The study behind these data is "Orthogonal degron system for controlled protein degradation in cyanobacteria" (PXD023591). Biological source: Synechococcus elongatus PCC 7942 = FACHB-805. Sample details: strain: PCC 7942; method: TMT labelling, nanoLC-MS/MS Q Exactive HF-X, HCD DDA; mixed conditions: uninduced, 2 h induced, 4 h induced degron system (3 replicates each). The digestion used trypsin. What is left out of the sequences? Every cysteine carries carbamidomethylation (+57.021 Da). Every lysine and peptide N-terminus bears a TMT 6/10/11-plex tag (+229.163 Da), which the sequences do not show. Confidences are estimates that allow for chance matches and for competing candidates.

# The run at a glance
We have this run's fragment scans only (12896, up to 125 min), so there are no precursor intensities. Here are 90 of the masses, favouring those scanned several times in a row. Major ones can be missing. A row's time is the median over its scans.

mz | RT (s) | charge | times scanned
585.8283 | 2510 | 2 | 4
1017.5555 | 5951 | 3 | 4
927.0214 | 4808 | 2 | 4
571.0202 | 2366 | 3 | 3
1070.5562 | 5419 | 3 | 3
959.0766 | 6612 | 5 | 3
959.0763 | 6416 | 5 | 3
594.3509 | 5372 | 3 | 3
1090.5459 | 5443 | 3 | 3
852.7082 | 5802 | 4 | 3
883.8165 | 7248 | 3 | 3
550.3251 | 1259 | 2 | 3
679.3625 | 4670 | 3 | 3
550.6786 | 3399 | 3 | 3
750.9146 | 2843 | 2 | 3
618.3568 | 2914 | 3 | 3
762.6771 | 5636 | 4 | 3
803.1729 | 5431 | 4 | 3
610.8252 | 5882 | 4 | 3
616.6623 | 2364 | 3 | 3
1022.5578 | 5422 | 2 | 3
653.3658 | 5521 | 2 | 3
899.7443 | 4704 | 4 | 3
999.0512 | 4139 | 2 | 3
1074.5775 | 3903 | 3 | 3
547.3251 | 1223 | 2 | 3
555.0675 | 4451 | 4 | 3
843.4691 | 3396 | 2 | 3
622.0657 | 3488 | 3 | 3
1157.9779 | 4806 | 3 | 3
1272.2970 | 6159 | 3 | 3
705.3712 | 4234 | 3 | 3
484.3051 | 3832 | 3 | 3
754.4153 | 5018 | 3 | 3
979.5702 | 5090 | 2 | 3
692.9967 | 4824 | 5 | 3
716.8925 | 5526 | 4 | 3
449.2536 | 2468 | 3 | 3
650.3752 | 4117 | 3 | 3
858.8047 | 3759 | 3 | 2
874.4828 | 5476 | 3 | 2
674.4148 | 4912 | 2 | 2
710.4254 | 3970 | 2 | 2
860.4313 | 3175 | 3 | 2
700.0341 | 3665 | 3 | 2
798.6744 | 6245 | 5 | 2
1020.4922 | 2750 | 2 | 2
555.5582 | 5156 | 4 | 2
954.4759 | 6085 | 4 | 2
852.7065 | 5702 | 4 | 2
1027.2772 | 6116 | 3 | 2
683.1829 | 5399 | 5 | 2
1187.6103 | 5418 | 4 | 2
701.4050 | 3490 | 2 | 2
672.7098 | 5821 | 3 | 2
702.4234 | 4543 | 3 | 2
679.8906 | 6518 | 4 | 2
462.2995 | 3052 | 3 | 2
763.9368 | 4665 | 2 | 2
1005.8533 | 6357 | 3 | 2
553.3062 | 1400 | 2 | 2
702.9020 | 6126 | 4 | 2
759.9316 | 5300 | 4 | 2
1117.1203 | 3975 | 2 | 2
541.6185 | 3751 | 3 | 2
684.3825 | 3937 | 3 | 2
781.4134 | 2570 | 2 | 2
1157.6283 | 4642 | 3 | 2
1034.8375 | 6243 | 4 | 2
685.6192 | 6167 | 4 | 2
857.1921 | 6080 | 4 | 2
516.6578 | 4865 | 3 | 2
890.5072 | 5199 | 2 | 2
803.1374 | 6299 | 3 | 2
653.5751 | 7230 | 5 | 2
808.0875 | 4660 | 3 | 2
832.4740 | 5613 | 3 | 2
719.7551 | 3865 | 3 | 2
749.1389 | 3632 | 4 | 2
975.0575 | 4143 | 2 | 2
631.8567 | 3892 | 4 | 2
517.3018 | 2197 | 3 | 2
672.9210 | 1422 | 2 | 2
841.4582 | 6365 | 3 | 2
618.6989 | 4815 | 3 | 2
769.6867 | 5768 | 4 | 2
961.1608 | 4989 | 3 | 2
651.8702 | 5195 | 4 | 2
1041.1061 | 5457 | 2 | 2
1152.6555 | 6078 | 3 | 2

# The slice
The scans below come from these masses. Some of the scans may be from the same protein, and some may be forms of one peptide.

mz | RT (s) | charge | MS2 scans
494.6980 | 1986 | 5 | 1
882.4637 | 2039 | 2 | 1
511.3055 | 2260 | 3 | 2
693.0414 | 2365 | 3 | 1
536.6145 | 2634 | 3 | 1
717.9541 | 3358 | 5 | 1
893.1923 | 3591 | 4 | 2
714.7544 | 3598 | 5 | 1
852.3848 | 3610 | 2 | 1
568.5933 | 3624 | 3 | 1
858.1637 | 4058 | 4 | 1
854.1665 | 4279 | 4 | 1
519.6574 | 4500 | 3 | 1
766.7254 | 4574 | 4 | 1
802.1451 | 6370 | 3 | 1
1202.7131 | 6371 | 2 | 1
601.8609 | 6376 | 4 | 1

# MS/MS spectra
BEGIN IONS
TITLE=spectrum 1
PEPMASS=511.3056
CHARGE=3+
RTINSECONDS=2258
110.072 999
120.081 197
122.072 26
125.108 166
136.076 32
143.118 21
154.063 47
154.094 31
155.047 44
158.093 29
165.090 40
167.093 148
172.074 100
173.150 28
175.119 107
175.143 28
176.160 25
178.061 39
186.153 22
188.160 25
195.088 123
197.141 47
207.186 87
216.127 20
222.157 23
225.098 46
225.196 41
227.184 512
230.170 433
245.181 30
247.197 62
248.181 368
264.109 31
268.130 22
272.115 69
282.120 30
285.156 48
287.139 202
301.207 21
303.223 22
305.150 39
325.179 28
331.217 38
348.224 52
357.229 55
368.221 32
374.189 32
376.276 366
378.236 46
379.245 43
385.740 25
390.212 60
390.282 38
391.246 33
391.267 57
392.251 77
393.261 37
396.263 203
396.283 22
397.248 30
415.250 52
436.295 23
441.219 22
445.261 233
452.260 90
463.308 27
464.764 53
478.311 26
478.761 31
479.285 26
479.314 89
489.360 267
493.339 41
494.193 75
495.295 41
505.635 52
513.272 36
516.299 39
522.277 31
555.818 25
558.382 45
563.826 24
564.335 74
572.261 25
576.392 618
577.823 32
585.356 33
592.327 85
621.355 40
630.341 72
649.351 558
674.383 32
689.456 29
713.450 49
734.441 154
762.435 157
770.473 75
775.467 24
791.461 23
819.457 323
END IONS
Ranking:
* TNFGIGHSIK (0.99)
Source protein: Photosystem I P700 chlorophyll a apoprotein A2 (psaB, Q31LJ1)
Assigned peaks: imm. H 110.072, imm. F 120.081, int(GH-CO) 167.093, int(GH) 195.088, int(HS) 225.098, cleaved tag 230.170, y2++ 245.181, int(GHS-H2O) 264.109, int(GHS) 282.120, a1 303.223, b1 331.217, y4-H2O++ 348.224, y4++ 357.229, y1 376.276, y5++ 385.740, b2 445.261, b7++ 478.761, y2 489.360, b8-H2O++ 513.272, b8++ 522.277, y3-H2O 558.382, a3 564.335, y3 576.392, b3 592.327, a4 621.355, b4 649.351, y4 713.450, a5 734.441, b5 762.435, y5 770.473, a6 791.461, b6 819.457

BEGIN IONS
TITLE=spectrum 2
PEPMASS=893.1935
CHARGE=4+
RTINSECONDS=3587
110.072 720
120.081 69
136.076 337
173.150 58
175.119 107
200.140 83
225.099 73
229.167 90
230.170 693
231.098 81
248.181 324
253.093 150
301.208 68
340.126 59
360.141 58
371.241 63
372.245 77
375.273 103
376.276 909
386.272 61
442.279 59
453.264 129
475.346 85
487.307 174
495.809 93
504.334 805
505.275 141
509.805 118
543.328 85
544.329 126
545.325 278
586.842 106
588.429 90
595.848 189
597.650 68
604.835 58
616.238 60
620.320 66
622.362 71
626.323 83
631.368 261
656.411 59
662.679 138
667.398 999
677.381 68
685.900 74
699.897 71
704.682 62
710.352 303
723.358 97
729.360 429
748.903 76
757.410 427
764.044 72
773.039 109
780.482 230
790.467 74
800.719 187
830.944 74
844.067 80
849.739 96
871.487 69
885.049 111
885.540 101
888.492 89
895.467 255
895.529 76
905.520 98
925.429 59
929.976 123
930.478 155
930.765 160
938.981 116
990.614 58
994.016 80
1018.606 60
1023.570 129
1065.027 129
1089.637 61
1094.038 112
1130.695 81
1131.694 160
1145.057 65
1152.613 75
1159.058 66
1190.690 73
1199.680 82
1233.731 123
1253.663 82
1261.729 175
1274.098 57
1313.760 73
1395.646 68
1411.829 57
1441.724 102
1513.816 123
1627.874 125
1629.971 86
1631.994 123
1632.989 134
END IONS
Ranking:
* RIWYGIATAHDFESHDGMTEENLYQK (0.99)
Source protein: Photosystem I P700 chlorophyll a apoprotein A2 (psaB, Q31LJ1)
Assigned peaks: imm. H 110.072, imm. F 120.081, imm. Y 136.076, int(SH) 225.099, cleaved tag 230.170, int(TE) 231.098, int(HD) 253.093, int(SHD) 340.126, int(TEE) 360.141, y1 376.276, b1 386.272, b5++ 453.264, y2-NH3 487.307, y2 504.334, b11+++ 505.275, b6++ 509.805, b7++ 545.325, b8-H2O++ 586.842, b8++ 595.848, b9-H2O++ 622.362, b14+++ 626.323, b9++ 631.368, y3 667.398, b10++ 699.897, b16+++ 710.352, b17+++ 729.360, b11-NH3++ 748.903, b11++ 757.410, b18+++ 773.039, y4 780.482, b12++ 830.944, b20+++ 849.739, b5-NH3 888.492, b13++ 895.467, b5 905.520, b14-H2O++ 929.976, b14-H2O++ isotope 930.478, b22+++ 930.765, b14++ 938.981, a6 990.614, b6 1018.606, y6 1023.570, b16++ 1065.027, b7 1089.637, y7 1152.613, b18++ 1159.058, b8 1190.690, a9 1233.731, y8 1253.663, b9 1261.729, b20++ 1274.098, b22++ 1395.646, y10 1441.724, b11 1513.816

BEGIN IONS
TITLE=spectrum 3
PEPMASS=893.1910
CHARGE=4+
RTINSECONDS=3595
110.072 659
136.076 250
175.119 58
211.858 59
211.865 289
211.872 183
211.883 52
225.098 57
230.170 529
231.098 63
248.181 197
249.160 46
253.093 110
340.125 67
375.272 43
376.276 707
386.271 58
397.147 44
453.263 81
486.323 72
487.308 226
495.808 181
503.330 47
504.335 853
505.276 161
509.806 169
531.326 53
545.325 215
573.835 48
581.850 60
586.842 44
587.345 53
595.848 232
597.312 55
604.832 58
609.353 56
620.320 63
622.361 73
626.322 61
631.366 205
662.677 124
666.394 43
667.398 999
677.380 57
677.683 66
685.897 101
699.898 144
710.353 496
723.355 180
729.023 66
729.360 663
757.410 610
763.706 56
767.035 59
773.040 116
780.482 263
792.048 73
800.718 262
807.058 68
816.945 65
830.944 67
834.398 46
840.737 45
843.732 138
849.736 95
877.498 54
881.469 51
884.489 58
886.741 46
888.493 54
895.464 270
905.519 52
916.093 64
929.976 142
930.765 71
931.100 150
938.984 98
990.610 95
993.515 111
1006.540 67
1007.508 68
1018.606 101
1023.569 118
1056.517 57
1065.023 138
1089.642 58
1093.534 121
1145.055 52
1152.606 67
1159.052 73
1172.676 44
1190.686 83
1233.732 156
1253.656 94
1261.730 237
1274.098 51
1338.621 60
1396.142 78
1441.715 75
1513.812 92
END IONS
The same precursor as scan 2 and at about the same time. The peaks in common include scan 2's y1, y2, y3, y4, y6, y7, y8 and y10.
Ranking:
* RIWYGIATAHDFESHDGMTEENLYQK (0.99)
Source protein: Photosystem I P700 chlorophyll a apoprotein A2 (psaB, Q31LJ1)
Assigned peaks: imm. H 110.072, imm. Y 136.076, int(SH) 225.098, cleaved tag 230.170, int(TE) 231.098, int(HD) 253.093, int(SHD) 340.125, y1 376.276, b1 386.271, int(SHDG) 397.147, b5++ 453.263, y2-H2O 486.323, y2-NH3 487.308, y2 504.335, b11+++ 505.276, b6++ 509.806, b7++ 545.325, b8-H2O++ 586.842, b8-H2O++ isotope 587.345, b8++ 595.848, b13+++ 597.312, b9-H2O++ 622.361, b14+++ 626.322, b9++ 631.366, y3 667.398, b10++ 699.898, b16+++ 710.353, b17+++ 729.360, b11++ 757.410, b18+++ 773.040, y4 780.482, b12++ 830.944, b20+++ 849.736, y5-NH3 877.498, b5-NH3 888.493, b13++ 895.464, b5 905.519, b14-H2O++ 929.976, b22+++ 930.765, b22+++ isotope 931.100, b14++ 938.984, a6 990.610, y6-NH3 1006.540, b15++ 1007.508, b6 1018.606, y6 1023.569, b16-NH3++ 1056.517, b16++ 1065.023, b7 1089.642, b17++ 1093.534, y7 1152.606, b18++ 1159.052, b8-H2O 1172.676, b8 1190.686, a9 1233.732, y8 1253.656, b9 1261.730, b20++ 1274.098, b21++ 1338.621, y10 1441.715, b11 1513.812

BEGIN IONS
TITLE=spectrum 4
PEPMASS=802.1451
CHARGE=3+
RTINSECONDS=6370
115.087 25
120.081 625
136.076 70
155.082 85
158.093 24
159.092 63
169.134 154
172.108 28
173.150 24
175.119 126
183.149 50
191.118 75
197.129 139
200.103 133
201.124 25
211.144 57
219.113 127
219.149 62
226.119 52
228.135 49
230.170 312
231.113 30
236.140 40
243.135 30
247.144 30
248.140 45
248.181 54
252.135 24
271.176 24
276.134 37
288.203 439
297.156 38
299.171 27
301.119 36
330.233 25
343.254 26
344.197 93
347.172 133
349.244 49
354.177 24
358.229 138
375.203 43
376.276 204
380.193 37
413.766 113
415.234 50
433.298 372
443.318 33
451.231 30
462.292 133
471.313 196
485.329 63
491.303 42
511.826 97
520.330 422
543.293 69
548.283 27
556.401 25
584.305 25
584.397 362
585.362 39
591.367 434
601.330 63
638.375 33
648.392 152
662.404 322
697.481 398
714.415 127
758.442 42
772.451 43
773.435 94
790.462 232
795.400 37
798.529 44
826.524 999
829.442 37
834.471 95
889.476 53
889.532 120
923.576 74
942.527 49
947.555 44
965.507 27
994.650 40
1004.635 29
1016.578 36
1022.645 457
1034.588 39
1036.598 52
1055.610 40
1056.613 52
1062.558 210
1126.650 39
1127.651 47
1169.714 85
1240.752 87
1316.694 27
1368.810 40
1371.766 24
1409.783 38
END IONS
Ranking:
* QILIEPVFAQFVQAASGK (0.90)
Source protein: Photosystem I P700 chlorophyll a apoprotein A2 (psaB, Q31LJ1)
Assigned peaks: imm. F 120.081, int(PV-CO) 169.134, int(AQ-CO) 172.108, int(FA-CO) 191.118, int(PV) 197.129, int(AQ) 200.103, int(FA) 219.113, int(VF-CO) 219.149, int(VQ) 228.135, cleaved tag 230.170, int(IE) 243.135, int(VF) 247.144, int(QF-CO) 248.140, int(QF) 276.134, int(VQA) 299.171, a1 330.233, int(PVF) 344.197, int(FAQ) 347.172, b1 358.229, int(QFV) 375.203, y1 376.276, int(PVFA) 415.234, y2 433.298, a2 443.318, b2 471.313, y3 520.330, int(PVFAQ) 543.293, a3 556.401, b3 584.397, y4 591.367, y5 662.404, b4 697.481, y6-H2O 772.451, y6-NH3 773.435, y6 790.462, a5 798.529, b5 826.524, y7 889.532, b6 923.576, a7 994.650, b7-H2O 1004.635, b7 1022.645, y8 1036.598, b8 1169.714, b9 1240.752, b10 1368.810
Likely co-fragmented peptide: LAAYWLSPLVPGISQEIYR (3+), giving y1 175.119, b3 485.329, b4 648.392, y6 795.400, b5 834.471, b6 947.555, y8 965.507, b7 1034.588, y9 1062.558, y12 1371.766

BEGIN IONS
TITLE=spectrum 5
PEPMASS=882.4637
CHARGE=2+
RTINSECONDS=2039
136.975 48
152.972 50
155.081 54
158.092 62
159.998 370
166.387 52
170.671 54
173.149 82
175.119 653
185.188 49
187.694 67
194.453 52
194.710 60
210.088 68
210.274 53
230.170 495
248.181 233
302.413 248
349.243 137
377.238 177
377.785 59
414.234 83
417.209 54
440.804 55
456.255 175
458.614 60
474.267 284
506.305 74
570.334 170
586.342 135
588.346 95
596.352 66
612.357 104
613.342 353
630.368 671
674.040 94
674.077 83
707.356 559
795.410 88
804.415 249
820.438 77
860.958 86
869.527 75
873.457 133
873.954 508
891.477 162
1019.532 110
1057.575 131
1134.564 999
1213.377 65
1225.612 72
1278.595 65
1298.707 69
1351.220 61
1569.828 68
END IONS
Ranking:
* FSQDLAQDPTTRR (0.99)
Source protein: Photosystem I P700 chlorophyll a apoprotein A2 (psaB, Q31LJ1)
Assigned peaks: y1-NH3 158.092, y1 175.119, cleaved tag 230.170, a1 349.243, b1 377.238, int(PTTR) 456.255, y5-H2O 612.357, y5-NH3 613.342, y5 630.368, b4 707.356, b12++ 795.410, b5 820.438, y7 873.457, p-NH3++ 873.954, b6 891.477, b7 1019.532, y9 1057.575, b8 1134.564

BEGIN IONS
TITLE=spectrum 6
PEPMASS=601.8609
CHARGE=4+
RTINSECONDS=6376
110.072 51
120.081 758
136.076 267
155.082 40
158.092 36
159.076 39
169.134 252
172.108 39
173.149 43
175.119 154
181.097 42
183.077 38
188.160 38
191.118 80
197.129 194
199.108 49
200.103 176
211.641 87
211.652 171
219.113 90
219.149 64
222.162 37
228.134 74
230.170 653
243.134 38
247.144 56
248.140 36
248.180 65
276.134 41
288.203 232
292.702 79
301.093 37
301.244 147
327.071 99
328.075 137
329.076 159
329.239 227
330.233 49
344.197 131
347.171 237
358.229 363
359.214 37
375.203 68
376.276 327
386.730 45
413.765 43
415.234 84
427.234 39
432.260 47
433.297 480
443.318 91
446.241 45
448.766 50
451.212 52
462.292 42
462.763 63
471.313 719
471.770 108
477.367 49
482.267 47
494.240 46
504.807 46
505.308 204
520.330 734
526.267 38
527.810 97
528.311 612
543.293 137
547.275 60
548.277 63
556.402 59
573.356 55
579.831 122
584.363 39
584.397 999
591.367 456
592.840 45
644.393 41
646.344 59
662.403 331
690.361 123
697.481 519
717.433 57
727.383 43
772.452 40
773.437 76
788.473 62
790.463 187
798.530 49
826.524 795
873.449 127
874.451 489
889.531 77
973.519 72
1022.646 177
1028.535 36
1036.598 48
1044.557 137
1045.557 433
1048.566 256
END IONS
Same neutral mass as scan 4, at another charge and at about the same time. Shared peaks include that scan's y1, y2, y3, y4, y5, y6, y7 and y8.
Ranking:
* QILIEPVFAQFVQAASGK (0.90)
Source protein: Photosystem I P700 chlorophyll a apoprotein A2 (psaB, Q31LJ1)
Assigned peaks: imm. F 120.081, int(AS) 159.076, int(PV-CO) 169.134, int(AQ-CO) 172.108, int(FA-CO) 191.118, int(PV) 197.129, int(AQ) 200.103, int(FA) 219.113, int(VF-CO) 219.149, int(VQ) 228.134, cleaved tag 230.170, int(IE) 243.134, int(VF) 247.144, int(QF-CO) 248.140, int(QF) 276.134, a1 330.233, int(PVF) 344.197, int(FAQ) 347.171, b1 358.229, int(QFV) 375.203, y1 376.276, y6-H2O++ 386.730, int(PVFA) 415.234, y2 433.297, a2 443.318, int(VFAQ) 446.241, b2 471.313, int(FAQF) 494.240, y3 520.330, int(PVFAQ) 543.293, a3 556.402, y4-H2O 573.356, b3 584.397, y4 591.367, y5-H2O 644.393, y5 662.403, int(PVFAQF) 690.361, b4 697.481, y6-H2O 772.452, y6-NH3 773.437, y6 790.463, a5 798.530, b5 826.524, y7 889.531, b7 1022.646, y8 1036.598

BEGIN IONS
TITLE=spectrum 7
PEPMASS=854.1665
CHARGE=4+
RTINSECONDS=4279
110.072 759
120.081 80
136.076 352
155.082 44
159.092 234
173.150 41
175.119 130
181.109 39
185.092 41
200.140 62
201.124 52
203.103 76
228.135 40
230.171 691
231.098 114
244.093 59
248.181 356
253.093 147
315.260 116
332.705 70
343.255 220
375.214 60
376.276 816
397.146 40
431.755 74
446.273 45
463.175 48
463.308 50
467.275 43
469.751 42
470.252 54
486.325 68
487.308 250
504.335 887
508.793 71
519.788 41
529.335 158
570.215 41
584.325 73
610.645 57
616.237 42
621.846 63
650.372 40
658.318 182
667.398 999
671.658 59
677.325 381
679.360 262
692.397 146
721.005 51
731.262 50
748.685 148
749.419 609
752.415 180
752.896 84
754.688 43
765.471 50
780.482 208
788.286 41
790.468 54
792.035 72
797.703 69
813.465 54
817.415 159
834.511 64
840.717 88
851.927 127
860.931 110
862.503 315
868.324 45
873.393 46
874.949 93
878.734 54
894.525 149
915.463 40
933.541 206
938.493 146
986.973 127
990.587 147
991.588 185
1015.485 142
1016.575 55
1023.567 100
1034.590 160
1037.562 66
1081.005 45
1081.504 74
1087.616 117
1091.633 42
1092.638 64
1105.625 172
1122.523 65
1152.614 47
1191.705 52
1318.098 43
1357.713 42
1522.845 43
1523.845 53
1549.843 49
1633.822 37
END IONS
Against scan 3, this peptide measures about 156.10 Da lighter. Recurring here: that scan's y1, y2, y3, y4, y6 and y7. Shifted by that mass: scan 3's b5 to 749.419 (b4 here), b6 to 862.503 (b5 here), b7 to 933.541 (b6 here), b8 to 1034.590 (b7 here), b9 to 1105.625 (b8 here).
Ranking:
* IWYGIATAHDFESHDGMTEENLYQK (0.99)
Source protein: Photosystem I P700 chlorophyll a apoprotein A2 (psaB, Q31LJ1)
Assigned peaks: imm. H 110.072, imm. F 120.081, imm. Y 136.076, imm. W 159.092, int(NL-CO) 200.140, int(TE-CO) 203.103, int(NL) 228.135, cleaved tag 230.171, int(TE) 231.098, int(EN) 244.093, int(HD) 253.093, a1 315.260, b1 343.255, y1 376.276, int(SHDG) 397.146, y2-H2O 486.325, y2-NH3 487.308, y2 504.335, b2 529.335, b9++ 621.846, y3-NH3 650.372, b15+++ 658.318, y3 667.398, b16+++ 677.325, b10++ 679.360, b3 692.397, b17+++ 721.005, b4 749.419, b11++ 752.896, b18+++ 754.688, y4 780.482, b19+++ 797.703, b12++ 817.415, a5 834.511, b20+++ 840.717, b13-H2O++ 851.927, b13++ 860.931, b5 862.503, b21+++ 878.734, y5 894.525, b6 933.541, b15++ 986.973, b16++ 1015.485, b7-H2O 1016.575, y6 1023.567, b7 1034.590, b17++ 1081.005, b17++ isotope 1081.504, b8-H2O 1087.616, b8 1105.625, b18-H2O++ 1122.523, y7 1152.614, b10 1357.713, b12 1633.822

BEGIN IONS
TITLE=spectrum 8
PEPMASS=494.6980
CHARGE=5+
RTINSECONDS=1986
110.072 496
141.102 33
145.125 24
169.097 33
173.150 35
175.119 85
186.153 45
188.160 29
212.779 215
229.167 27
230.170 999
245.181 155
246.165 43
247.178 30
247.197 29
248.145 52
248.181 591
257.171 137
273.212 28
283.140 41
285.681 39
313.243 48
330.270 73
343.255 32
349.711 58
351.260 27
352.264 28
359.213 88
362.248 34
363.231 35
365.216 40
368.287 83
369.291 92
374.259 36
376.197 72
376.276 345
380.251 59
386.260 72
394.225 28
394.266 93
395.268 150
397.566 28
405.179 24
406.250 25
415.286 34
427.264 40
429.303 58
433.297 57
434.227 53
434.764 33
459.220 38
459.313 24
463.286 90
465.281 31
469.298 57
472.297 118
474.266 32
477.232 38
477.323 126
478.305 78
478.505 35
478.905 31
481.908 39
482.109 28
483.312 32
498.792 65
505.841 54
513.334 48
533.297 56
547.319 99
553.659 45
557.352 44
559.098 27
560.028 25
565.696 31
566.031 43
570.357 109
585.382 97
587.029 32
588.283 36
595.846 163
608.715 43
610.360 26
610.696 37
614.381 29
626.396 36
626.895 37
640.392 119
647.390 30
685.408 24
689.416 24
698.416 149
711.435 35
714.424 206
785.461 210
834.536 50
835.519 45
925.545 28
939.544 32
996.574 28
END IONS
Ranking:
* EILEAHKPPAGGLGAGHK (0.99)
Source protein: Photosystem I P700 chlorophyll a apoprotein A2 (psaB, Q31LJ1)
Assigned peaks: imm. H 110.072, cleaved tag 230.170, y2++ 257.171, int(PAGG) 283.140, y3++ 285.681, y5++ 349.711, b1 359.213, y10+++ 365.216, y1 376.276, y11+++ 397.566, y6++ 406.250, b7+++ 427.264, y7++ 434.764, b2 472.297, y9++ 498.792, y2 513.334, y10++ 547.319, b12+++ 553.659, y3 570.357, b3 585.382, y11++ 595.846, b14+++ 610.360, b14+++ isotope 610.696, b7++ 640.392, y5 698.416, b4 714.424, b5 785.461, y8 925.545, y9 996.574

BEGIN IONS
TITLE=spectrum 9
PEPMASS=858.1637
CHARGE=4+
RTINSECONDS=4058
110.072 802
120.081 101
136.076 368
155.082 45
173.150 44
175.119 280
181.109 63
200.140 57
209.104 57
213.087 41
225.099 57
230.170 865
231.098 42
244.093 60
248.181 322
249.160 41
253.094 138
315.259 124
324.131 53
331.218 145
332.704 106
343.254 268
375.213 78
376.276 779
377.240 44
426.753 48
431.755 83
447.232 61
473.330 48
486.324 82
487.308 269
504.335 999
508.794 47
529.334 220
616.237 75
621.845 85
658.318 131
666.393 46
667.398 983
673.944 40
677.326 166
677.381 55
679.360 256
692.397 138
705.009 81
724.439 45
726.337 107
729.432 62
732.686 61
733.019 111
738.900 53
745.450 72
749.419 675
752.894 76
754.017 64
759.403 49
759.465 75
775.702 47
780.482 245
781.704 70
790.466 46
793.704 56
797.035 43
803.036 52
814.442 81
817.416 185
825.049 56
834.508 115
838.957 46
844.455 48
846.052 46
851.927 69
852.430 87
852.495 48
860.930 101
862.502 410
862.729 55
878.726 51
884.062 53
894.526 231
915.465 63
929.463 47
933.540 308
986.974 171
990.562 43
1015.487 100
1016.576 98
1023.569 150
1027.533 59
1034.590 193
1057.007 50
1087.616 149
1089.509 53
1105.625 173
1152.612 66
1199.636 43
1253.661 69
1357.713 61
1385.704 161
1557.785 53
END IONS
Against scan 7, the neutral mass is about 15.99 Da heavier. Recurring here: scan 7's b16+++, y1, y2, y3, y4, y5, y6 and y7. Shifted by that mass, divided by the ion's charge: that scan's b17+++ to 726.337, b19+++ to 803.036, b20+++ to 846.052, b21+++ to 884.062.
Ranking:
* IWYGIATAHDFESHDGM(ox)TEENLYQK (0.99)
Source protein: Photosystem I P700 chlorophyll a apoprotein A2 (psaB, Q31LJ1)
Assigned peaks: imm. H 110.072, imm. F 120.081, imm. Y 136.076, int(AH-CO) 181.109, int(AH) 209.104, int(TE-H2O) 213.087, int(SH) 225.099, cleaved tag 230.170, int(TE) 231.098, int(EN) 244.093, int(HD) 253.094, a1 315.259, int(AHD) 324.131, b1 343.254, y1 376.276, y2-H2O 486.324, y2-NH3 487.308, y2 504.335, b2 529.334, b9++ 621.845, b15+++ 658.318, y3 667.398, b16+++ 677.326, b10++ 679.360, b3 692.397, b17+++ 726.337, b4 749.419, b11++ 752.894, y4 780.482, b19+++ 803.036, b12++ 817.416, a5 834.508, b20+++ 846.052, b13-H2O++ 851.927, b13-H2O++ isotope 852.430, b13++ 860.930, b5 862.502, b21+++ 884.062, y5 894.526, b14++ 929.463, b6 933.540, b15++ 986.974, b16++ 1015.487, b7-H2O 1016.576, y6 1023.569, b7 1034.590, b8-H2O 1087.616, b8 1105.625, y7 1152.612, y8 1253.661, b10 1357.713

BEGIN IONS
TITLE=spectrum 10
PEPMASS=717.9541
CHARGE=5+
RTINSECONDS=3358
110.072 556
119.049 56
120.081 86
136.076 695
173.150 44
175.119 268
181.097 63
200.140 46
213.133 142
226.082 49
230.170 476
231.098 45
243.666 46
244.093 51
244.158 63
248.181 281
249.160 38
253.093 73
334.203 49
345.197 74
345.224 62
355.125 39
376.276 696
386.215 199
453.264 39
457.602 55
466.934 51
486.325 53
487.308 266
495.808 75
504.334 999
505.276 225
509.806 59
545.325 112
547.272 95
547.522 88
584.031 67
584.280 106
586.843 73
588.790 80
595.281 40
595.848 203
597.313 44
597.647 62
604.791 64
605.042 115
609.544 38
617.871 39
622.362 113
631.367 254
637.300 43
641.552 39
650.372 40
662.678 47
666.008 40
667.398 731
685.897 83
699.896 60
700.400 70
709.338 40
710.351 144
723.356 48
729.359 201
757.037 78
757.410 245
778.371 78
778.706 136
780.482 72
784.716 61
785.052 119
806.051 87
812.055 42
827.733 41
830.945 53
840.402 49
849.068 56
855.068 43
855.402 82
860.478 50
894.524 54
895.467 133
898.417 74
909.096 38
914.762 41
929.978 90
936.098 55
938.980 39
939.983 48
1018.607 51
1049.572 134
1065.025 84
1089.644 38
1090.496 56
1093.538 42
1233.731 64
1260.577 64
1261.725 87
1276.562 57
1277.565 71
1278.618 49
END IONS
Against scan 2, this peptide measures about 15.99 Da heavier. Recurring here: that scan's b13++, b14++, b16++, b16+++, y1, y2, y3 and y4. Moved by the same mass, divided by the ion's charge: scan 2's b18+++ to 778.371, b20+++ to 855.068, b22+++ to 936.098.
Ranking:
* RIWYGIATAHDFESHDGM(ox)TEENLYQK (0.99)
Source protein: Photosystem I P700 chlorophyll a apoprotein A2 (psaB, Q31LJ1)
Assigned peaks: imm. H 110.072, imm. F 120.081, imm. Y 136.076, int(EN-H2O) 226.082, cleaved tag 230.170, int(TE) 231.098, int(EN) 244.093, y2-NH3++ 244.158, int(HD) 253.093, y3++ 334.203, y1 376.276, b5++ 453.264, b10+++ 466.934, y2-H2O 486.325, y2-NH3 487.308, y2 504.334, b11+++ 505.276, b6++ 509.806, b7++ 545.325, b8-H2O++ 586.843, b8++ 595.848, b13+++ 597.313, b13+++ isotope 597.647, b9-H2O++ 622.362, b9++ 631.367, y3-NH3 650.372, y3 667.398, b10++ 699.896, b10++ isotope 700.400, b16+++ 710.351, y10++ 729.359, b11++ 757.410, b18+++ 778.371, b18+++ isotope 778.706, y4 780.482, b19+++ 812.055, b12++ 830.945, b20+++ 855.068, y12++ 855.402, y5 894.524, b13++ 895.467, b14-H2O++ 929.978, b22+++ 936.098, b14++ 938.980, b6 1018.607, b16++ 1065.025, b7 1089.644, b17++ 1093.538, a9 1233.731, b9 1261.725

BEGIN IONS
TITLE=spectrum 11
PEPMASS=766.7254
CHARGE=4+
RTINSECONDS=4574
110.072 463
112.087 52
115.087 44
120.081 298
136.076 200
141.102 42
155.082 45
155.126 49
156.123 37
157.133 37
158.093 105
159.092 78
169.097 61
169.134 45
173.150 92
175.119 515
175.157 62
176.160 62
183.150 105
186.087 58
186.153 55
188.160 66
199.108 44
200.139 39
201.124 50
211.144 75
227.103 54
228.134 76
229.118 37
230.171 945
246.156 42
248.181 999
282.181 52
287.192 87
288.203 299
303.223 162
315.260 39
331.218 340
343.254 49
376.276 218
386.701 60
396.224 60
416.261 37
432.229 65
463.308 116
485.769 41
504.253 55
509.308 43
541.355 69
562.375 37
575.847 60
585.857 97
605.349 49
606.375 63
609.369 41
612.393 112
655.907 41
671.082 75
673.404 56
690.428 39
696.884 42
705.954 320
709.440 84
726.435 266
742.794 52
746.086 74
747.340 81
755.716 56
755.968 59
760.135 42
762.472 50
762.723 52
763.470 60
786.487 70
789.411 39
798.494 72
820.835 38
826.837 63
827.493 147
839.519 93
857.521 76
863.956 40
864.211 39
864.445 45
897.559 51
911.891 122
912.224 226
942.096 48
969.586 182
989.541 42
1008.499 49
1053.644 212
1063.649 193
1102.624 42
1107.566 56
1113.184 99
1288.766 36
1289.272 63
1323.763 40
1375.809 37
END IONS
Ranking:
* TPLANIVGWKDKPVALSIVQAR (0.99)
Source protein: Photosystem I P700 chlorophyll a apoprotein A2 (psaB, Q31LJ1)
Assigned peaks: imm. R-NH3 112.087, y1-NH3 158.093, imm. W 159.092, y1 175.119, cleaved tag 230.171, y2 246.156, int(PLA) 282.181, a1 303.223, b1 331.218, int(PLAN) 396.224, int(PLANI) 509.308, b3 541.355, b4 612.393, b12+++ 671.082, y6 673.404, y14+++ 690.428, y11++ 705.954, y15+++ 709.440, b5 726.435, b15+++ 760.135, p-NH3++++ 762.472, p-NH3++++ isotope 762.723, y12++ 763.470, y7 786.487, b17+++ 826.837, b11++ 827.493, b6 839.519, y8 857.521, b19+++ 897.559, y21+++ 911.891, y21+++ isotope 912.224, y13++ 942.096, y10 1053.644, y15++ 1063.649, y16++ 1113.184

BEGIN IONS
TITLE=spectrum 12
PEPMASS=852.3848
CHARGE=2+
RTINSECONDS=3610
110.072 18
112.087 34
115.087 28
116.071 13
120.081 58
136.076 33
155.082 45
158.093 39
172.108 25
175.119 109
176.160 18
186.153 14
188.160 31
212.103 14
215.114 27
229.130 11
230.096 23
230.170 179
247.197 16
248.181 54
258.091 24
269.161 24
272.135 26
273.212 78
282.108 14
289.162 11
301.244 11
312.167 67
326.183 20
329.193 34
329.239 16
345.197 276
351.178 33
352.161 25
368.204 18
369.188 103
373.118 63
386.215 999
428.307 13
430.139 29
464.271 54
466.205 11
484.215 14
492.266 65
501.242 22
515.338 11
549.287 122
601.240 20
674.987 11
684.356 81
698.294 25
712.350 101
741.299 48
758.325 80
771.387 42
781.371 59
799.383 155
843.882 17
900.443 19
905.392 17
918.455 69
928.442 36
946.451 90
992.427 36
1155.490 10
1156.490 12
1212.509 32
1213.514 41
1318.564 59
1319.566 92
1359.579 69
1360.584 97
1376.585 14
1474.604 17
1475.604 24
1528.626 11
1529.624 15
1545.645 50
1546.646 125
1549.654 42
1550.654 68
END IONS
Ranking:
* DFGYSFPCDGPGR (0.99)
Source protein: Photosystem I P700 chlorophyll a apoprotein A2 (psaB, Q31LJ1)
Assigned peaks: imm. R-NH3 112.087, imm. F 120.081, imm. Y 136.076, int(GP) 155.082, y1-NH3 158.093, y1 175.119, int(GPG) 212.103, y2-NH3 215.114, int(PC-CO) 230.096, cleaved tag 230.170, int(PC) 258.091, y3-NH3 312.167, y3 329.193, b1 345.197, y4-H2O 368.204, y4-NH3 369.188, int(PCD) 373.118, y4 386.215, int(PCDG) 430.139, a2 464.271, y5-NH3 484.215, b2 492.266, y5 501.242, b3 549.287, a4 684.356, b4 712.350, y7-NH3 741.299, y7 758.325, a5 771.387, b5-H2O 781.371, b5 799.383, p-NH3++ 843.882, y8 905.392, a6 918.455, b6-H2O 928.442, b6 946.451, y9 992.427, y10 1155.490, y10 isotope 1156.490, y11 1212.509, y11 isotope 1213.514, b9 1318.564, b9 isotope 1319.566, y12 1359.579, y12 isotope 1360.584

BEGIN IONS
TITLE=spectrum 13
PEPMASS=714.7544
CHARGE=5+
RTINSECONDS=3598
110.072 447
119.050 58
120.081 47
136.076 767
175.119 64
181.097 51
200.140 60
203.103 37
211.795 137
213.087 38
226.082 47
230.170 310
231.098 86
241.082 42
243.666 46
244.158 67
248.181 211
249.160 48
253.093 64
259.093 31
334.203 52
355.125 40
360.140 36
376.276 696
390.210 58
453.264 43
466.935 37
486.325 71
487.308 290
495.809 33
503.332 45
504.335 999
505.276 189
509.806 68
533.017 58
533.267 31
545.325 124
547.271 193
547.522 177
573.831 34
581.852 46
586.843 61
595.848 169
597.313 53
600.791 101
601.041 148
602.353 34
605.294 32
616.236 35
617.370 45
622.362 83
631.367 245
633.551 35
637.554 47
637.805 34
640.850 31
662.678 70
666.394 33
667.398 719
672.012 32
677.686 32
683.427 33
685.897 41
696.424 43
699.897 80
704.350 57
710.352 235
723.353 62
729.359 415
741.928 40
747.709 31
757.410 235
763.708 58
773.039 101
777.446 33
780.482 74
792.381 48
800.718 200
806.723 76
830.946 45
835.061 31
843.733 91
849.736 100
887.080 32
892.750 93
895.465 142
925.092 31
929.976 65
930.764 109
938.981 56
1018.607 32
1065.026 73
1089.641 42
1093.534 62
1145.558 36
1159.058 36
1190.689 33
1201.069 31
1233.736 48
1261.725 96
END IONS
The same neutral mass as scan 3, in a different charge state and at about the same time. Shared peaks include that scan's b18++, b18+++, b20+++, b22+++, y1, y2, y3 and y4.
Ranking:
* RIWYGIATAHDFESHDGMTEENLYQK (0.99)
Source protein: Photosystem I P700 chlorophyll a apoprotein A2 (psaB, Q31LJ1)
Assigned peaks: imm. H 110.072, imm. F 120.081, imm. Y 136.076, int(TE-CO) 203.103, int(TE-H2O) 213.087, cleaved tag 230.170, int(TE) 231.098, int(EE-H2O) 241.082, y2-NH3++ 244.158, int(HD) 253.093, int(EE) 259.093, y3++ 334.203, int(TEE) 360.140, y1 376.276, b5++ 453.264, b10+++ 466.935, y2-H2O 486.325, y2-NH3 487.308, y2 504.335, b11+++ 505.276, b6++ 509.806, b7++ 545.325, b8-H2O++ 586.843, b8++ 595.848, b13+++ 597.313, b9-H2O++ 622.362, b9++ 631.367, y3 667.398, b15+++ 672.012, b10++ 699.897, b16+++ 710.352, b17+++ 729.359, b11++ 757.410, b18+++ 773.039, y4 780.482, b19+++ 806.723, b12++ 830.946, b20+++ 849.736, b21+++ 892.750, b13++ 895.465, b14-H2O++ 929.976, b22+++ 930.764, b14++ 938.981, b6 1018.607, b16++ 1065.026, b7 1089.641, b17++ 1093.534, b18++ 1159.058, b8 1190.689, b19-NH3++ 1201.069, a9 1233.736, b9 1261.725

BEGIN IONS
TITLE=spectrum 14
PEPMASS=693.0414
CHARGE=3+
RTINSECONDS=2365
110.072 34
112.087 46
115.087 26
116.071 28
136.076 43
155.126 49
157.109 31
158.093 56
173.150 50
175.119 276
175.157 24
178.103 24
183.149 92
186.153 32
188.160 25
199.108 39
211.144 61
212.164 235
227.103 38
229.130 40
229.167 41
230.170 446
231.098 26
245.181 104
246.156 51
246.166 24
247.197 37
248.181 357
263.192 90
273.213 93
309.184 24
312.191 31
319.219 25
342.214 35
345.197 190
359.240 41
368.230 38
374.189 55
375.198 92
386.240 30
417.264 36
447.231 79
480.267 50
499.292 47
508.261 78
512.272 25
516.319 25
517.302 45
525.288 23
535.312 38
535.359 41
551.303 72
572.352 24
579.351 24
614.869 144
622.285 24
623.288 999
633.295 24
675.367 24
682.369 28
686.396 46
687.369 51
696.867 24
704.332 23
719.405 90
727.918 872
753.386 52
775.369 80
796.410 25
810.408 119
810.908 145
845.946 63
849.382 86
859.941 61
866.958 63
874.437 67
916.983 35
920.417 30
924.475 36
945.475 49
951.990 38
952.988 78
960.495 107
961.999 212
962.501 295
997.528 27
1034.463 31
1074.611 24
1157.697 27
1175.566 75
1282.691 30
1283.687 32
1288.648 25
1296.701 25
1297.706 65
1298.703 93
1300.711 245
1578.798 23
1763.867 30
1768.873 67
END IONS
Ranking:
* DYDPEANKNNVLAR (0.99)
Source protein: Photosystem I P700 chlorophyll a apoprotein A2 (psaB, Q31LJ1)
Assigned peaks: imm. R-NH3 112.087, imm. Y 136.076, y1-H2O 157.109, y1-NH3 158.093, y1 175.119, int(PE-CO) 199.108, int(PE) 227.103, y2-NH3 229.130, cleaved tag 230.170, y2 246.156, y3-NH3 342.214, b1 345.197, y3 359.240, a2 480.267, b2 508.261, y5 572.352, y8++ 579.351, y9++ 614.869, b3 623.288, y6 686.396, p-NH3+++ 687.369, y11-NH3++ 719.405, y11++ 727.918, b9++ 753.386, b10++ 810.408, b10++ isotope 810.908, b5 849.382, b11++ 859.941, y13++ 866.958, b6 920.417, b7 1034.463, y8 1157.697

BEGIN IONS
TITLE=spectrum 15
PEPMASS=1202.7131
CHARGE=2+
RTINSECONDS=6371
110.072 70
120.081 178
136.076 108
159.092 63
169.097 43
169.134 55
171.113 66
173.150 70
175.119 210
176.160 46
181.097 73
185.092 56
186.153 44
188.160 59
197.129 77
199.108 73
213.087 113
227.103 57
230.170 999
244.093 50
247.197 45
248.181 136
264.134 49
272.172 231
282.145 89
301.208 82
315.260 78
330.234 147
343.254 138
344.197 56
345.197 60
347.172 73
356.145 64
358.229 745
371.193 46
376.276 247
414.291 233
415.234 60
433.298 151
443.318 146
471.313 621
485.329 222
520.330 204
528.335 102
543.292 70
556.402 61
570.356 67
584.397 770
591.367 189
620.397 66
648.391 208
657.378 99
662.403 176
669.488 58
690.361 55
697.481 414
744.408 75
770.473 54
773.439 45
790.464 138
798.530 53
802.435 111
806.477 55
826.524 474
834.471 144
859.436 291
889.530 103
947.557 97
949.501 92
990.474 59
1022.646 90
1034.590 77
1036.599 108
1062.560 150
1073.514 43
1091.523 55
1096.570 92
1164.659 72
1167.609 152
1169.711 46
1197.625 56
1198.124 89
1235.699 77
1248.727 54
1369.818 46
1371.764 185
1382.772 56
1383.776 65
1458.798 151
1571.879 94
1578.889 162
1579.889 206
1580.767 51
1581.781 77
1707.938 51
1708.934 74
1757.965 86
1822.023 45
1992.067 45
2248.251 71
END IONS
Same neutral mass as scan 4, at another charge and at about the same time. Recurring here: that scan's y1, y2, y3, y4, y5, y6, y7 and y8.
Ranking:
* QILIEPVFAQFVQAASGK (0.99)
Source protein: Photosystem I P700 chlorophyll a apoprotein A2 (psaB, Q31LJ1)
Assigned peaks: imm. F 120.081, int(PV-CO) 169.134, int(PV) 197.129, int(EP-CO) 199.108, int(EP) 227.103, cleaved tag 230.170, a1 330.234, int(PVF) 344.197, int(FAQ) 347.172, b1 358.229, y1 376.276, int(PVFA) 415.234, y2 433.298, a2 443.318, b2 471.313, y3 520.330, int(PVFAQ) 543.292, a3 556.402, b3 584.397, y4 591.367, y5 662.403, a4 669.488, int(PVFAQF) 690.361, b4 697.481, y6-NH3 773.439, y6 790.464, a5 798.530, b5 826.524, y7 889.530, b7 1022.646, y8 1036.599, y9 1164.659, b8 1169.711, y10 1235.699, y11 1382.772, y11 isotope 1383.776, y13 1578.889, y13 isotope 1579.889, y14 1707.938, y14 isotope 1708.934
Likely co-fragmented peptide: LAAYWLSPLVPGISQEIYR (2+), giving y1 175.119, b2 414.291, b3 485.329, b4 648.391, b5 834.471, b6 947.557, b7 1034.590, y9 1062.560, y12 1371.764, y13 1458.798, y14 1571.879, y15 1757.965, y17 1992.067

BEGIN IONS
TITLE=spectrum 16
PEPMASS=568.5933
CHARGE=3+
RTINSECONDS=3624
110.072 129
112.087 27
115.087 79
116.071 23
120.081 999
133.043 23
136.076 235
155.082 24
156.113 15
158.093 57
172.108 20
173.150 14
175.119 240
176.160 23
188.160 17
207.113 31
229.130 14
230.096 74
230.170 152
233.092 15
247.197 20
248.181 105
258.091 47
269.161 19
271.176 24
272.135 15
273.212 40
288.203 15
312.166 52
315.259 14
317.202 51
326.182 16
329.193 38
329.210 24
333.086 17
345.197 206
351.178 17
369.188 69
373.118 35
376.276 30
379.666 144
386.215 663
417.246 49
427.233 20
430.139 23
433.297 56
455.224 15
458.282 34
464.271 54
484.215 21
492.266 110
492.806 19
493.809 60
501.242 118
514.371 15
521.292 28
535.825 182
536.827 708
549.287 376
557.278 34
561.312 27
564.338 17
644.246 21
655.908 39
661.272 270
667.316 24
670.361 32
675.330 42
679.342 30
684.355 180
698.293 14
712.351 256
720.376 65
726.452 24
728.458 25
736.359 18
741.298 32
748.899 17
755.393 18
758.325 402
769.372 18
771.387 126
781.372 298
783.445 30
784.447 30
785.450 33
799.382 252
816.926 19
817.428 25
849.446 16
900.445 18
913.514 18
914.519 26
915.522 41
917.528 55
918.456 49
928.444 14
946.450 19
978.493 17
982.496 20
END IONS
Same neutral mass as scan 12, in a different charge state and at about the same time. Shared peaks include that scan's b4, b5, b6, y1, y3, y4, y5 and y7.
Ranking:
* DFGYSFPCDGPGR (0.99)
Source protein: Photosystem I P700 chlorophyll a apoprotein A2 (psaB, Q31LJ1)
Assigned peaks: imm. R-NH3 112.087, imm. F 120.081, imm. C(cam) 133.043, imm. Y 136.076, int(GP) 155.082, y1-NH3 158.093, y1 175.119, int(PC-CO) 230.096, cleaved tag 230.170, int(PC) 258.091, y3-NH3 312.166, a1 317.202, y3 329.193, int(CDG) 333.086, b1 345.197, y4-NH3 369.188, int(PCD) 373.118, y7++ 379.666, y4 386.215, int(PCDG) 430.139, a2 464.271, y5-NH3 484.215, b2 492.266, y5 501.242, a3 521.292, b3 549.287, y6-NH3 644.246, y6 661.272, a4 684.355, b4 712.351, y7-NH3 741.298, y7 758.325, a5 771.387, b5-H2O 781.372, b5 799.382, a6 918.456, b6-H2O 928.444, b6 946.450

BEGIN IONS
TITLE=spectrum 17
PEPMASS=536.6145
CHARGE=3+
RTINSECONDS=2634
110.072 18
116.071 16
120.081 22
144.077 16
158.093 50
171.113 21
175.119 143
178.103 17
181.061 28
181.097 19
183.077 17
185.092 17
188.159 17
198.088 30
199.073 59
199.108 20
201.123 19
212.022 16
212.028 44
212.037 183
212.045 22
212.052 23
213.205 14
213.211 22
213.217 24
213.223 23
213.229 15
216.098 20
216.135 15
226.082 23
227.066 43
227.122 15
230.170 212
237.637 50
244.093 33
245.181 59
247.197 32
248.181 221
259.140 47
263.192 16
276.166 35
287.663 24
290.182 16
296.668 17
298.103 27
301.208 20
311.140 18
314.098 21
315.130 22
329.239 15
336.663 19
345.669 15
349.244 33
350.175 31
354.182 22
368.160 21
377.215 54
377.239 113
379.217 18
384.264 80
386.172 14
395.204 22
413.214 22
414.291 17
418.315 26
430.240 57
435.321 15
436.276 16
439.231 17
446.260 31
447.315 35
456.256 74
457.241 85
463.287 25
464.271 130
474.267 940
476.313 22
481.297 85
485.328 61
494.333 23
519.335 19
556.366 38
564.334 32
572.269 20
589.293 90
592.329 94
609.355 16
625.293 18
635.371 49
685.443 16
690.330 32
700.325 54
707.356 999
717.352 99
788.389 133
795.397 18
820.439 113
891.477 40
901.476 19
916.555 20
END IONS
Against scan 5, the neutral mass is about 156.09 Da lighter. Shared peaks include scan 5's b1, b4, b5, b6 and y1. Shifted by that mass: scan 5's y5 to 474.267 (y4 here), y7 to 717.352 (y6 here), y9 to 901.476 (y8 here).
Ranking:
* FSQDLAQDPTTR (0.99)
Source protein: Photosystem I P700 chlorophyll a apoprotein A2 (psaB, Q31LJ1)
Assigned peaks: imm. F 120.081, y1-NH3 158.093, int(PT-CO) 171.113, y1 175.119, int(PT-H2O) 181.097, int(SQ-H2O) 198.088, int(PT) 199.108, int(SQ) 216.098, cleaved tag 230.170, y4++ 237.637, int(QD) 244.093, y2-NH3 259.140, y2 276.166, int(AQD) 315.130, a1 349.244, y6-H2O++ 350.175, y3 377.215, b1 377.239, a2 436.276, b2-H2O 446.260, y4-H2O 456.256, y4-NH3 457.241, b2 464.271, y4 474.267, a3 564.334, y5-NH3 572.269, y5 589.293, b3 592.329, b4-NH3 690.330, y6-NH3 700.325, b4 707.356, y6 717.352, y7 788.389, b5 820.439, b6 891.477, y8 901.476
Likely co-fragmented peptide: AIAAQEGLTEGYR (3+), giving y3 395.204, b2 414.291, b3 485.328, b4 556.366, y5 625.293, y7 795.397

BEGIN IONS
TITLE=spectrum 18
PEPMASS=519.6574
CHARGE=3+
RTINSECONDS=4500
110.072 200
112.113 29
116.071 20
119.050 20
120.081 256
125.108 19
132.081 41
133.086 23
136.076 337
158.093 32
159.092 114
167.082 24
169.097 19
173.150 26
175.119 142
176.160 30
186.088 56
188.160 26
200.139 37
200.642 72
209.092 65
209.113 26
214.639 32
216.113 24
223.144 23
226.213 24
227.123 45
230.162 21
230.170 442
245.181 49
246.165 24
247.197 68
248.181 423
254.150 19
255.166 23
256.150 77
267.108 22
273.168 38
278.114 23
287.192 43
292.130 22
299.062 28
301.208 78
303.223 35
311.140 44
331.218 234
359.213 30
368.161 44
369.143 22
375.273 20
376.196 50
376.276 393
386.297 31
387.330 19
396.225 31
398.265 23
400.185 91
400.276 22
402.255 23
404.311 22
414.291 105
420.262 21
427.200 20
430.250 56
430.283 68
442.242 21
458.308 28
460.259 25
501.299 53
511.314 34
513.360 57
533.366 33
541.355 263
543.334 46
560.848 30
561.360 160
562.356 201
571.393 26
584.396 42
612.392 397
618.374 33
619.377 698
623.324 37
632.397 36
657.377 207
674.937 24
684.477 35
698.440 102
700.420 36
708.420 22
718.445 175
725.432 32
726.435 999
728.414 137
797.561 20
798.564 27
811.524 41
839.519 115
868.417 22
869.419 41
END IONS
Against scan 11, this peptide measures about 1506.92 Da lighter. Recurring here: that scan's b1, b3, b4, b5 and b6.
Ranking:
* TPLANIVGWK (0.99)
Source protein: Photosystem I P700 chlorophyll a apoprotein A2 (psaB, Q31LJ1)
Assigned peaks: int(AN-CO) 158.093, imm. W 159.092, int(AN) 186.088, cleaved tag 230.170, y2-NH3++ 273.168, a1 303.223, b1 331.218, y1 376.276, int(PLAN) 396.225, a2 400.276, a3 513.360, b3 541.355, y2 562.356, a4 584.396, b4 612.392, y3 619.377, a5 698.440, b5-H2O 708.420, y4 718.445, b5 726.435, a6 811.524, b6 839.519

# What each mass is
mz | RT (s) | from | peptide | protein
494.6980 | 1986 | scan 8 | EILEAHKPPAGGLGAGHK | psaB
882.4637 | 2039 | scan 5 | FSQDLAQDPTTRR | psaB
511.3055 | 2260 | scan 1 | TNFGIGHSIK | psaB
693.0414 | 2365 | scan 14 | DYDPEANKNNVLAR | psaB
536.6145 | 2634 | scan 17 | FSQDLAQDPTTR | psaB
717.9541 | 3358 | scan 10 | RIWYGIATAHDFESHDGM(ox)TEENLYQK | psaB
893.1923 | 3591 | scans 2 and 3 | RIWYGIATAHDFESHDGMTEENLYQK | psaB
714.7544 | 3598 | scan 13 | RIWYGIATAHDFESHDGMTEENLYQK | psaB
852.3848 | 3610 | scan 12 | DFGYSFPCDGPGR | psaB
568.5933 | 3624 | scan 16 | DFGYSFPCDGPGR | psaB
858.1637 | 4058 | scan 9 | IWYGIATAHDFESHDGM(ox)TEENLYQK | psaB
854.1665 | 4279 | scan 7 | IWYGIATAHDFESHDGMTEENLYQK | psaB
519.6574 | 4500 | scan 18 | TPLANIVGWK | psaB
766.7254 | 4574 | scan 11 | TPLANIVGWKDKPVALSIVQAR | psaB
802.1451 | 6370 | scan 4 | QILIEPVFAQFVQAASGK | psaB
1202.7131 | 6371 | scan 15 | QILIEPVFAQFVQAASGK | psaB
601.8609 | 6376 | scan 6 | QILIEPVFAQFVQAASGK | psaB

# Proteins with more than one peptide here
- Scans 1, 2, 3, 4, 5, 6, 7, 8, 9, 10, 11, 12, 13, 14, 15, 16, 17 and 18: 11 peptides of Photosystem I P700 chlorophyll a apoprotein A2 (psaB, Q31LJ1). These scans cover residues 8-45, 293-320, 397-410, 452-469, 552-564 and 685-706 of its 734 residues.